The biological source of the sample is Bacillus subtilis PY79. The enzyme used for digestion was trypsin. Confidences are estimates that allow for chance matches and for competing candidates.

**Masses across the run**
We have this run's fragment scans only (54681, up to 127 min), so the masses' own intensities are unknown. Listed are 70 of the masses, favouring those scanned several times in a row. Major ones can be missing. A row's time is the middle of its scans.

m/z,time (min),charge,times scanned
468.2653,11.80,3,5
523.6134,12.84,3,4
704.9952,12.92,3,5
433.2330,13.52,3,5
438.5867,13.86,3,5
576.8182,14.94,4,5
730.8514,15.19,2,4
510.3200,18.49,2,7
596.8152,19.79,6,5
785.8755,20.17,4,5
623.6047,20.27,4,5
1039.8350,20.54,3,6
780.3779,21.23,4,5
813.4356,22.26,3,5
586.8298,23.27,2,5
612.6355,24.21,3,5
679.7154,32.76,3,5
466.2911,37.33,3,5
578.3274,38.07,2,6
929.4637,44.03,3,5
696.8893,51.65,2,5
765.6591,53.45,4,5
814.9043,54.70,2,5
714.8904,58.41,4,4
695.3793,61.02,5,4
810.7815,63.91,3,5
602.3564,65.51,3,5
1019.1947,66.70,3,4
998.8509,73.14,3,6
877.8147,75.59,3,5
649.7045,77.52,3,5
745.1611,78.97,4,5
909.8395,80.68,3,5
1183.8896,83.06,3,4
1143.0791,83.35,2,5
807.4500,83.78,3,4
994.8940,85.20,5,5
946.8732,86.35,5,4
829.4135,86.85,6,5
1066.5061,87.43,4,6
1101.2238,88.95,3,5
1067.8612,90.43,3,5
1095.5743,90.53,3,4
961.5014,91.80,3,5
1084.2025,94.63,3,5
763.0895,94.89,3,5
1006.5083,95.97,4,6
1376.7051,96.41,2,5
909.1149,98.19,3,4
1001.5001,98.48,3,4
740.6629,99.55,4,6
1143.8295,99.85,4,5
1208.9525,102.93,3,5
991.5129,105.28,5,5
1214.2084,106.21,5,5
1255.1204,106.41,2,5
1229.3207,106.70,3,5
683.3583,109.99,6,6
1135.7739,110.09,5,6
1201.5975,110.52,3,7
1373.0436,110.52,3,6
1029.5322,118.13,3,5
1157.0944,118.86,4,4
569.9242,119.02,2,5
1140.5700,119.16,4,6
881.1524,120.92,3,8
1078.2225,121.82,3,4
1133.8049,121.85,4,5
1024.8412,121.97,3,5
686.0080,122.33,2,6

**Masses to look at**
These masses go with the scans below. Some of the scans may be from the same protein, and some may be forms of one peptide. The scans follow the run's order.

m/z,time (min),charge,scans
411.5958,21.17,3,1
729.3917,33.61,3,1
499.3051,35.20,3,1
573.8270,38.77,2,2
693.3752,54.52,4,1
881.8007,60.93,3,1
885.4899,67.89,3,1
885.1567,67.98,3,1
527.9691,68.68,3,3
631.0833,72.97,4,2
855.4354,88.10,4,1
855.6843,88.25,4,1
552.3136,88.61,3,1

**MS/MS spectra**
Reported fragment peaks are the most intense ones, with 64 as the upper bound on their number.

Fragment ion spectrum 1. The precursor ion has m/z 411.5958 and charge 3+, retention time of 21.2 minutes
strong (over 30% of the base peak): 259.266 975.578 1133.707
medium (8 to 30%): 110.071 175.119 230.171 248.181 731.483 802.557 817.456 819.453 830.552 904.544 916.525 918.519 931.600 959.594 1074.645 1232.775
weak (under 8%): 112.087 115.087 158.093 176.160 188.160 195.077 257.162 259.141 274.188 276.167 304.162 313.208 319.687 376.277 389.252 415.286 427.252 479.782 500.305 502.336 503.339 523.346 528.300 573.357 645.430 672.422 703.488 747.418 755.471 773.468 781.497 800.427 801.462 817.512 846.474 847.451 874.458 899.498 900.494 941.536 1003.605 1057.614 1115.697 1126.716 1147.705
Assignment: (+229.16)-SGK(+229.16)VERV
Reliability: fairly high
Competing matches: n/a
Source protein: Large ribosomal subunit protein bL28 (rpmB, P37807)
Fragment annotation:
mz,ion
274.188,y2
731.483,b3
830.552,b4
959.594,b5
1115.697,b6
257.162,y2-17
703.488,a3
802.557,a4
931.600,a5
1232.775,p
112.087,imm. R-17
230.171,cleaved tag

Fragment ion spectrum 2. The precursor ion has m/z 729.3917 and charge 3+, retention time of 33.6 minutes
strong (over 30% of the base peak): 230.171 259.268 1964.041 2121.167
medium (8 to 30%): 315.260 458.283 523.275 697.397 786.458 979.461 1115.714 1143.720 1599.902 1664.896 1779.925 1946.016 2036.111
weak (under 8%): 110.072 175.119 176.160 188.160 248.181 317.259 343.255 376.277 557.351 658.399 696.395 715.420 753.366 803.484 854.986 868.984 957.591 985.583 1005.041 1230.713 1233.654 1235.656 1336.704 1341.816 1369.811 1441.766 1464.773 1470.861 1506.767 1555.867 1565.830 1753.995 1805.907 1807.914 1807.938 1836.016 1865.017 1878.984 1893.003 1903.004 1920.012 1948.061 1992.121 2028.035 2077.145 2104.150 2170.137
Assignment: (+229.16)-IDVTGAK(+229.16)PETEHQM(+15.99)R
Reliability: high
Competing matches: n/a
Source protein: Uncharacterized protein YqfD (yqfD, P54469)
Fragment annotation:
mz,ion
175.119,y1
343.255,b1
458.283,b2
557.351,b3
658.399,b4
715.420,b5
786.458,b6
1143.720,b7
1369.811,b9
1470.861,b10
1599.902,b11
868.984,b12^2
1865.017,b13
523.275,y4-64
753.366,y6-64
979.461,y8-64
1464.773,y11-64
1565.830,y12-64
1664.896,y13-64
1779.925,y14-64
1948.061,b14-64
315.260,a1
1341.816,a9
110.072,imm. H
230.171,cleaved tag

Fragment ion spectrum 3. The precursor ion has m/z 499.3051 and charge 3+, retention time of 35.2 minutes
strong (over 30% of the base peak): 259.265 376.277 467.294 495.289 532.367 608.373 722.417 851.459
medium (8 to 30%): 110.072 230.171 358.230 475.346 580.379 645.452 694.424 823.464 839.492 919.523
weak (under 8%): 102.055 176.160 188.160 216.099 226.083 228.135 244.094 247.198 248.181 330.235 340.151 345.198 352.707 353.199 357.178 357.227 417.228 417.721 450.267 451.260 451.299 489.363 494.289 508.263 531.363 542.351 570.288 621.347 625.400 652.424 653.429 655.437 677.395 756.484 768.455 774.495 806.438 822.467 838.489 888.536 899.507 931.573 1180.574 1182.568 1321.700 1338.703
Assignment: (+229.16)-QHLNEIGVK(+229.16)
Reliability: high
Competing matches: n/a
Source protein: Uncharacterized protein YqfD (yqfD, P54469)
Fragment annotation:
mz,ion
376.277,y1
475.346,y2
532.367,y3
645.452,y4
774.495,y5
888.536,y6
358.230,b1
495.289,b2
608.373,b3
722.417,b4
851.459,b5
756.484,y5-18
352.707,b4-18^2
353.199,b4-17^2
417.228,b5-18^2
417.721,b5-17^2
330.235,a1
467.294,a2
580.379,a3
694.424,a4
823.464,a5
216.099,internal NE-28
226.083,internal NE-18
228.135,internal LN
244.094,internal NE
357.178,internal LNE
102.055,imm. E
110.072,imm. H
230.171,cleaved tag

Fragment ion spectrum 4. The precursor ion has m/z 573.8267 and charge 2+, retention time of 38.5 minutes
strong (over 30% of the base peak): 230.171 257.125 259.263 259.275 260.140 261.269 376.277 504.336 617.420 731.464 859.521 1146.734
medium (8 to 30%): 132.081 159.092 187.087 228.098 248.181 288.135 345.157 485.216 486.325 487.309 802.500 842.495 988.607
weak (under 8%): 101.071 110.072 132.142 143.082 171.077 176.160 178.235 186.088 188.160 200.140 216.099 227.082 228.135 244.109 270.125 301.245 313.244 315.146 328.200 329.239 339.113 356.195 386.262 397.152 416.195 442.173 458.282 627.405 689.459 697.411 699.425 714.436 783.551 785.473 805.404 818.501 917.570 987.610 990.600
Assignment: TWGANLQK(+229.16)
Reliability: high
Competing matches: n/a
Source protein: Large ribosomal subunit protein bL28 (rpmB, P37807)
Fragment annotation:
mz,ion
376.277,y1
504.336,y2
617.420,y3
731.464,y4
802.500,y5
859.521,y6
288.135,b2
345.157,b3
416.195,b4
486.325,y2-18
487.309,y2-17
714.436,y4-17
785.473,y5-17
842.495,y6-17
270.125,b2-18
260.140,a2
186.088,internal AN
200.140,internal NL-28
228.135,internal NL
244.109,internal WG
315.146,internal WGA
356.195,internal NLQ
101.071,imm. Q
159.092,imm. W
230.171,cleaved tag

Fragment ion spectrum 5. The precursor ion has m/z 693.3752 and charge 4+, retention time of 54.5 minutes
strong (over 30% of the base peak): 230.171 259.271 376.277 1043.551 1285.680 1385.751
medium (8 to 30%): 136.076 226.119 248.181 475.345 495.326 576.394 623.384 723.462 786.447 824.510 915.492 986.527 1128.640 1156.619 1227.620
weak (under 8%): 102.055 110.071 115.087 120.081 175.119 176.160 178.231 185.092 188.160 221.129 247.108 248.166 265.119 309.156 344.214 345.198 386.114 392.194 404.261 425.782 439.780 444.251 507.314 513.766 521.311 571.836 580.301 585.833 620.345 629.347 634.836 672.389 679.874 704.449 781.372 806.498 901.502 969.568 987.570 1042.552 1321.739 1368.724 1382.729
Assignment: K(+229.16)HQYEAGLEPQTTAYTFTVK(+229.16)
Reliability: high
Competing matches: n/a
Source protein: D-alanine aminotransferase (dat, O07597)
Fragment annotation:
mz,ion
376.277,y1
475.345,y2
576.394,y3
723.462,y4
824.510,y5
987.570,y6
495.326,b2
248.166,b2^2
623.384,b3
786.447,b4
915.492,b5
986.527,b6
1043.551,b7
1285.680,b9
1382.729,b10
806.498,y5-18
969.568,y6-18
513.766,b7-17^2
1385.751,p^2
226.119,internal PQ
247.108,internal YT-18
265.119,internal YT
102.055,imm. E
110.071,imm. H
120.081,imm. F
136.076,imm. Y
230.171,cleaved tag

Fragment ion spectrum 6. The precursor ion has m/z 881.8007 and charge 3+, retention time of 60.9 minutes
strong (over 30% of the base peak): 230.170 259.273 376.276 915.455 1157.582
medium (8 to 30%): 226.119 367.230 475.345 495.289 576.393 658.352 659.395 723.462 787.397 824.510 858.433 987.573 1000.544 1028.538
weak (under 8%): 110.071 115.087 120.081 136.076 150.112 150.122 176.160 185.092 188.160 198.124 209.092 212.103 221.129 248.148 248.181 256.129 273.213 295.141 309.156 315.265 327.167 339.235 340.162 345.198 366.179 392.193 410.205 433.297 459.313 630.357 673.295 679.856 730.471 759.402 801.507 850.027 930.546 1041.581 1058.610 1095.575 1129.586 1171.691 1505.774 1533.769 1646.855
Assignment: (+229.16)-HQYEAGLEPQTTAYTFTVK(+229.16) at M+1
Reliability: high
Competing matches: n/a
Source protein: D-alanine aminotransferase (dat, O07597)
Fragment annotation:
mz,ion
376.276,y1
475.345,y2
576.393,y3
723.462,y4
824.510,y5
987.573,y6
1058.610,y7
367.230,b1
495.289,b2
248.148,b2^2
658.352,b3
787.397,b4
858.433,b5
915.455,b6
1028.538,b7
1157.582,b8
1041.581,y7-17
1129.586,y18-18^2
339.235,a1
630.357,a3
759.402,a4
1000.544,a7
198.124,internal PQ-28
226.119,internal PQ
309.156,internal PQT-18
327.167,internal PQT
110.071,imm. H
120.081,imm. F
136.076,imm. Y
230.170,cleaved tag

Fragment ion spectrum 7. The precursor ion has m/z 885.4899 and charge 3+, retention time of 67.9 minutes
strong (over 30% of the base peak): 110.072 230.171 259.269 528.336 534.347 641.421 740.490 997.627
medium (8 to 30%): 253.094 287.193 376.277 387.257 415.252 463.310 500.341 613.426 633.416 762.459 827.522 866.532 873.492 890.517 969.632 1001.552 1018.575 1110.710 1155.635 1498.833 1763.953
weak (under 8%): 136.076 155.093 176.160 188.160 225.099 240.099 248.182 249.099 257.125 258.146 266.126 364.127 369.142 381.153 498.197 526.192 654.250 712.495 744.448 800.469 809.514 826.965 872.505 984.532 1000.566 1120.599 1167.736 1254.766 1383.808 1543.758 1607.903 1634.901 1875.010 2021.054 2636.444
Assignment: (+229.16)-GQLLVSGLIGSEDHQQEVASK(+229.16) at M+1
Reliability: high
Competing matches: n/a
Source protein: Uncharacterized protein YqfD (yqfD, P54469)
Fragment annotation:
mz,ion
376.277,y1
463.310,y2
534.347,y3
633.416,y4
762.459,y5
890.517,y6
1018.575,y7
1155.635,y8
1543.758,y12
287.193,b1
415.252,b2
528.336,b3
641.421,b4
740.490,b5
827.522,b6
997.627,b8
1110.710,b9
1167.736,b10
1254.766,b11
1383.808,b12
1498.833,b13
1763.953,b15
2021.054,b17
744.448,y5-18
872.505,y6-18
873.492,y6-17
1000.566,y7-18
1001.552,y7-17
809.514,b6-18
866.532,b7-18
387.257,a2
500.341,a3
613.426,a4
712.495,a5
969.632,a8
225.099,internal DH-28
253.094,internal DH
257.125,internal QQ
258.146,internal SGL
266.126,internal HQ
381.153,internal DHQ
110.072,imm. H
230.171,cleaved tag

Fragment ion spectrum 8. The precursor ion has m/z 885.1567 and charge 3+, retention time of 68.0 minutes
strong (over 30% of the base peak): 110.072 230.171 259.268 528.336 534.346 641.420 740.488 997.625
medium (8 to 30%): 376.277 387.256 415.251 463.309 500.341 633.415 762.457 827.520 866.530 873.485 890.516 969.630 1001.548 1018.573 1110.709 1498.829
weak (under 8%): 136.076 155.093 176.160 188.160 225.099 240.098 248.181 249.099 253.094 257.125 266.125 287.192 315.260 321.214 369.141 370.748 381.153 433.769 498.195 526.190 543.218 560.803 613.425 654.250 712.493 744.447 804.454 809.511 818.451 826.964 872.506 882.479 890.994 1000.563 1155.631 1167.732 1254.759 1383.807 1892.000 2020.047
Assignment: (+229.16)-GQLLVSGLIGSEDHQQEVASK(+229.16)
Reliability: high
Competing matches: n/a
Source protein: Uncharacterized protein YqfD (yqfD, P54469)
Fragment annotation:
mz,ion
376.277,y1
463.309,y2
534.346,y3
633.415,y4
762.457,y5
890.516,y6
1018.573,y7
1155.631,y8
287.192,b1
415.251,b2
528.336,b3
641.420,b4
740.488,b5
827.520,b6
997.625,b8
1110.709,b9
1167.732,b10
1254.759,b11
1383.807,b12
1498.829,b13
818.451,b14^2
882.479,b15^2
1892.000,b16
744.447,y5-18
872.506,y6-18
873.485,y6-17
1000.563,y7-18
1001.548,y7-17
809.511,b6-18
866.530,b7-18
387.256,a2
500.341,a3
613.425,a4
712.493,a5
969.630,a8
225.099,internal DH-28
253.094,internal DH
257.125,internal QQ
266.125,internal HQ
381.153,internal DHQ
110.072,imm. H
230.171,cleaved tag

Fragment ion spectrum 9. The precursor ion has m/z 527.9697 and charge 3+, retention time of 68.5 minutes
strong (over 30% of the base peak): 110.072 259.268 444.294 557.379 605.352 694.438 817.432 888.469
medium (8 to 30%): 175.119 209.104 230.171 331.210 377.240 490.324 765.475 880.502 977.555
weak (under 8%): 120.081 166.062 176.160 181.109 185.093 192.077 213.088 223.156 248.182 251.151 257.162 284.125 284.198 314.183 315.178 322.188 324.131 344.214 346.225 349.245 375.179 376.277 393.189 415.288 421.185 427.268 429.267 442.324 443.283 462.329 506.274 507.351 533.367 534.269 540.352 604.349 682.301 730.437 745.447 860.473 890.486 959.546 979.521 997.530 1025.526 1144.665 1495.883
Assignment: (+229.16)-FIDPDAHLLGVR
Reliability: high
Competing matches: n/a
Source protein: Putative hydrolase MhqD (mhqD, O34842)
Fragment annotation:
mz,ion
175.119,y1
331.210,y3
444.294,y4
557.379,y5
694.438,y6
765.475,y7
880.502,y8
977.555,y9
377.240,b1
490.324,b2
605.352,b3
817.432,b5
888.469,b6
1025.526,b7
257.162,y2-17
314.183,y3-17
427.268,y4-17
540.352,y5-17
959.546,y9-18
349.245,a1
462.329,a2
860.473,a6
997.530,a7
181.109,internal AH-28
185.093,internal DP-28
209.104,internal AH
213.088,internal DP
223.156,internal HL-28
251.151,internal HL
284.125,internal PDA
284.198,internal LLG
322.188,internal AHL
324.131,internal DAH
421.185,internal PDAH
534.269,internal PDAHL
110.072,imm. H
120.081,imm. F
230.171,cleaved tag

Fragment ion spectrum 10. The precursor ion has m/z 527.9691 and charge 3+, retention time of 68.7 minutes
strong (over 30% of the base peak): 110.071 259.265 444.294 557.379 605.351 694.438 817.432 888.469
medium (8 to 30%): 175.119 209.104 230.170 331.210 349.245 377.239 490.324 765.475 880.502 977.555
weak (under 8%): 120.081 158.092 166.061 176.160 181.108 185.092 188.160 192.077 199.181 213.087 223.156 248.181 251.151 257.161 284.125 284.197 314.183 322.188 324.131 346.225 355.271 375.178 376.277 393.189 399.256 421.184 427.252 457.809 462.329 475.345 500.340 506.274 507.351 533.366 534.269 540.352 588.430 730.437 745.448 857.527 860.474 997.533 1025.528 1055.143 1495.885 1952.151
The same precursor as scan 9 and at about the same time. Recurring here: that scan's y1, y3, y4, y5, y6, y7, y8 and y9.
Assignment: (+229.16)-FIDPDAHLLGVR
Reliability: high
Competing matches: n/a
Source protein: Putative hydrolase MhqD (mhqD, O34842)
Fragment annotation:
mz,ion
175.119,y1
331.210,y3
444.294,y4
557.379,y5
694.438,y6
765.475,y7
880.502,y8
977.555,y9
377.239,b1
490.324,b2
605.351,b3
817.432,b5
888.469,b6
1025.528,b7
158.092,y1-17
257.161,y2-17
314.183,y3-17
540.352,y5-17
349.245,a1
462.329,a2
860.474,a6
997.533,a7
181.108,internal AH-28
185.092,internal DP-28
209.104,internal AH
213.087,internal DP
223.156,internal HL-28
251.151,internal HL
284.125,internal PDA
284.197,internal LLG
322.188,internal AHL
324.131,internal DAH
421.184,internal PDAH
534.269,internal PDAHL
110.071,imm. H
120.081,imm. F
230.170,cleaved tag

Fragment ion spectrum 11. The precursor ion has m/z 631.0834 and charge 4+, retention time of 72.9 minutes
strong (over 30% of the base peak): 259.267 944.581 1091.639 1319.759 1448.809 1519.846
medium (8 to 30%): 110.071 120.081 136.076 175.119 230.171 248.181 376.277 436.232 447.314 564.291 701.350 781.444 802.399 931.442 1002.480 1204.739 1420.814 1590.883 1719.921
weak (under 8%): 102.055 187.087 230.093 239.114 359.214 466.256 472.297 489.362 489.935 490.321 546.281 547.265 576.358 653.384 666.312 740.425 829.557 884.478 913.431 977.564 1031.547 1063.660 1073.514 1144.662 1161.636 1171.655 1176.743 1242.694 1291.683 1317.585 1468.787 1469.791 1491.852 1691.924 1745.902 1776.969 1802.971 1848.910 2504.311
Assignment: (+229.16)-ELK(+229.16)DFIDEAAETHQFNR
Reliability: high
Competing matches: n/a
Source protein: Putative hydrolase MhqD (mhqD, O34842)
Fragment annotation:
mz,ion
175.119,y1
436.232,y3
564.291,y4
701.350,y5
802.399,y6
931.442,y7
1002.480,y8
1073.514,y9
1317.585,y11
359.214,b1
472.297,b2
829.557,b3
944.581,b4
1204.739,b6
1319.759,b7
1448.809,b8
1519.846,b9
1590.883,b10
1719.921,b11
546.281,y4-18
547.265,y4-17
913.431,y7-18
1802.971,b12-18
1176.743,a6
1420.814,a8
1491.852,a9
1691.924,a11
239.114,internal TH
102.055,imm. E
110.071,imm. H
120.081,imm. F
230.171,cleaved tag

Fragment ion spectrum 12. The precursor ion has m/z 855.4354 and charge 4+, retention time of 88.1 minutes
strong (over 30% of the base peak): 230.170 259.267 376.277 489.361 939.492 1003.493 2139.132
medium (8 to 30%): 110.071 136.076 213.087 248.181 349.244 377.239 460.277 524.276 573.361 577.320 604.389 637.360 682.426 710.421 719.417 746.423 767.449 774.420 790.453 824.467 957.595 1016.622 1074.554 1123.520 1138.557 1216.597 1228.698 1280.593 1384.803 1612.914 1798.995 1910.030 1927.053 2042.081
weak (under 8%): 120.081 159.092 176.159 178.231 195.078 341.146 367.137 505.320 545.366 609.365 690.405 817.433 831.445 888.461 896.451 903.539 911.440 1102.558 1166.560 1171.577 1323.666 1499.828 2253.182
Assignment: (+229.16)-FM(+15.99)LHGGDYNPDQWLDRPDILADDIK(+229.16)
Reliability: high
Competing matches: n/a
Source protein: Beta-galactosidase (ganA, A0A8I2B604)
Fragment annotation:
mz,ion
376.277,y1
489.361,y2
604.389,y3
719.417,y4
790.453,y5
903.539,y6
1016.622,y7
1228.698,y9
1384.803,y10
1499.828,y11
1612.914,y12
1798.995,y13
1927.053,y14
2042.081,y15
2139.132,y16
2253.182,y17
377.239,b1
524.276,b2
637.360,b3
774.420,b4
831.445,b5
888.461,b6
1003.493,b7
1166.560,b8
1280.593,b9
1910.030,y14-17
460.277,b2-64
573.361,b3-64
710.421,b4-64
824.467,b6-64
939.492,b7-64
1102.558,b8-64
1216.597,b9-64
349.244,a1
609.365,a3
746.423,a4
1138.557,a8
213.087,internal PD
341.146,internal PDQ
367.137,internal HGGD
110.071,imm. H
120.081,imm. F
136.076,imm. Y
159.092,imm. W
230.170,cleaved tag

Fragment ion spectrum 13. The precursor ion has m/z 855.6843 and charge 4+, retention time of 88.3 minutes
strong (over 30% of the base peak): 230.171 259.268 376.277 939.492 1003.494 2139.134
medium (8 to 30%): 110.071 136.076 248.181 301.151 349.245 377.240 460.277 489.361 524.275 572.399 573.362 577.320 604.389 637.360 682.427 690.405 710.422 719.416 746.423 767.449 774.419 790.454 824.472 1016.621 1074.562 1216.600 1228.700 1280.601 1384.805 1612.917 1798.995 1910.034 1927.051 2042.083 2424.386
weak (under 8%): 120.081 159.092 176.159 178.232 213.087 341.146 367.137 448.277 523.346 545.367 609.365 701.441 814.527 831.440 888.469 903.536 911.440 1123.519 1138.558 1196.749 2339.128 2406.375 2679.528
Assignment: (+229.16)-FM(+15.99)LHGGDYNPDQWLDRPDILADDIK(+229.16) at M+1
Reliability: high
Competing matches: n/a
Source protein: Beta-galactosidase (ganA, A0A8I2B604)
Fragment annotation:
mz,ion
376.277,y1
489.361,y2
604.389,y3
719.416,y4
790.454,y5
903.536,y6
1016.621,y7
1228.700,y9
1384.805,y10
1612.917,y12
1798.995,y13
1927.051,y14
2042.083,y15
2139.134,y16
377.240,b1
524.275,b2
637.360,b3
774.419,b4
831.440,b5
888.469,b6
1003.494,b7
1280.601,b9
1910.034,y14-17
460.277,b2-64
573.362,b3-64
710.422,b4-64
939.492,b7-64
1216.600,b9-64
349.245,a1
609.365,a3
746.423,a4
213.087,internal PD
341.146,internal PDQ
367.137,internal HGGD
110.071,imm. H
120.081,imm. F
136.076,imm. Y
159.092,imm. W
230.171,cleaved tag

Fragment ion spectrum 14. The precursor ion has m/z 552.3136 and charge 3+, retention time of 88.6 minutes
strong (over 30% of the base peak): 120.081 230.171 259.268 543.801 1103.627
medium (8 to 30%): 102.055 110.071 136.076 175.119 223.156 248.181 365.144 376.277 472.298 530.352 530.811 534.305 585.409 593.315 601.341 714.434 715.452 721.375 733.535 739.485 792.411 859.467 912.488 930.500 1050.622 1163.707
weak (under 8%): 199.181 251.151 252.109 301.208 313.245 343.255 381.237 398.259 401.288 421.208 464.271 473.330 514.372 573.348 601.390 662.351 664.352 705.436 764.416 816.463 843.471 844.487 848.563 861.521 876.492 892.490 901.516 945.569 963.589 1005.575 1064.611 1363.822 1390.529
Assignment: (+229.16)-AYEAGAFEAILLR at M+2
Reliability: high
Competing matches: n/a
Source protein: D-alanine aminotransferase (dat, O07597)
Fragment annotation:
mz,ion
175.119,y1
401.288,y3
514.372,y4
585.409,y5
861.521,y7
530.811,y10^2
301.208,b1
464.271,b2
593.315,b3
664.352,b4
721.375,b5
792.411,b6
844.487,y7-17
764.416,a6
102.055,imm. E
120.081,imm. F
136.076,imm. Y
230.171,cleaved tag

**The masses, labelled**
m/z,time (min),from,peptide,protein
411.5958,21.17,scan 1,(+229.16)-SGK(+229.16)VERV,rpmB
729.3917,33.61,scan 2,(+229.16)-IDVTGAK(+229.16)PETEHQM(+15.99)R,yqfD
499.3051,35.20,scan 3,(+229.16)-QHLNEIGVK(+229.16),yqfD
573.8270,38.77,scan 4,TWGANLQK(+229.16),rpmB
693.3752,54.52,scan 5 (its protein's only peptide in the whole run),K(+229.16)HQYEAGLEPQTTAYTFTVK(+229.16),dat (rests on one peptide)
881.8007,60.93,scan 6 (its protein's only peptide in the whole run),(+229.16)-HQYEAGLEPQTTAYTFTVK(+229.16) at M+1,dat (rests on one peptide)
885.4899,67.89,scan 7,(+229.16)-GQLLVSGLIGSEDHQQEVASK(+229.16) at M+1,yqfD
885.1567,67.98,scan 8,(+229.16)-GQLLVSGLIGSEDHQQEVASK(+229.16),yqfD
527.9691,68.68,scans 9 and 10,(+229.16)-FIDPDAHLLGVR,mhqD
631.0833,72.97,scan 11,(+229.16)-ELK(+229.16)DFIDEAAETHQFNR,mhqD
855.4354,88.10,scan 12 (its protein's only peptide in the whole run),(+229.16)-FM(+15.99)LHGGDYNPDQWLDRPDILADDIK(+229.16),ganA (rests on one peptide)
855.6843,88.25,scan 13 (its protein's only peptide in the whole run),(+229.16)-FM(+15.99)LHGGDYNPDQWLDRPDILADDIK(+229.16) at M+1,ganA (rests on one peptide)
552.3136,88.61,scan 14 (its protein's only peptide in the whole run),(+229.16)-AYEAGAFEAILLR at M+2,dat (rests on one peptide)

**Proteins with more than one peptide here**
- Scans 1 and 4: 2 peptides of Large ribosomal subunit protein bL28 (rpmB, P37807). These scans cover residues 28-35 and 56-62 of its 62 residues.
- Scans 2, 3, 7 and 8: 3 peptides of Uncharacterized protein YqfD (yqfD, P54469). These scans cover residues 111-134 and 221-241 of its 398 residues.
- Scans 5, 6 and 14: 3 peptides of D-alanine aminotransferase (dat, O07597). These scans cover residues 99-118 and 158-170 of its 282 residues.
- Scans 9, 10 and 11: 2 peptides of Putative hydrolase MhqD (mhqD, O34842). These scans cover residues 33-44 and 75-91 of its 200 residues.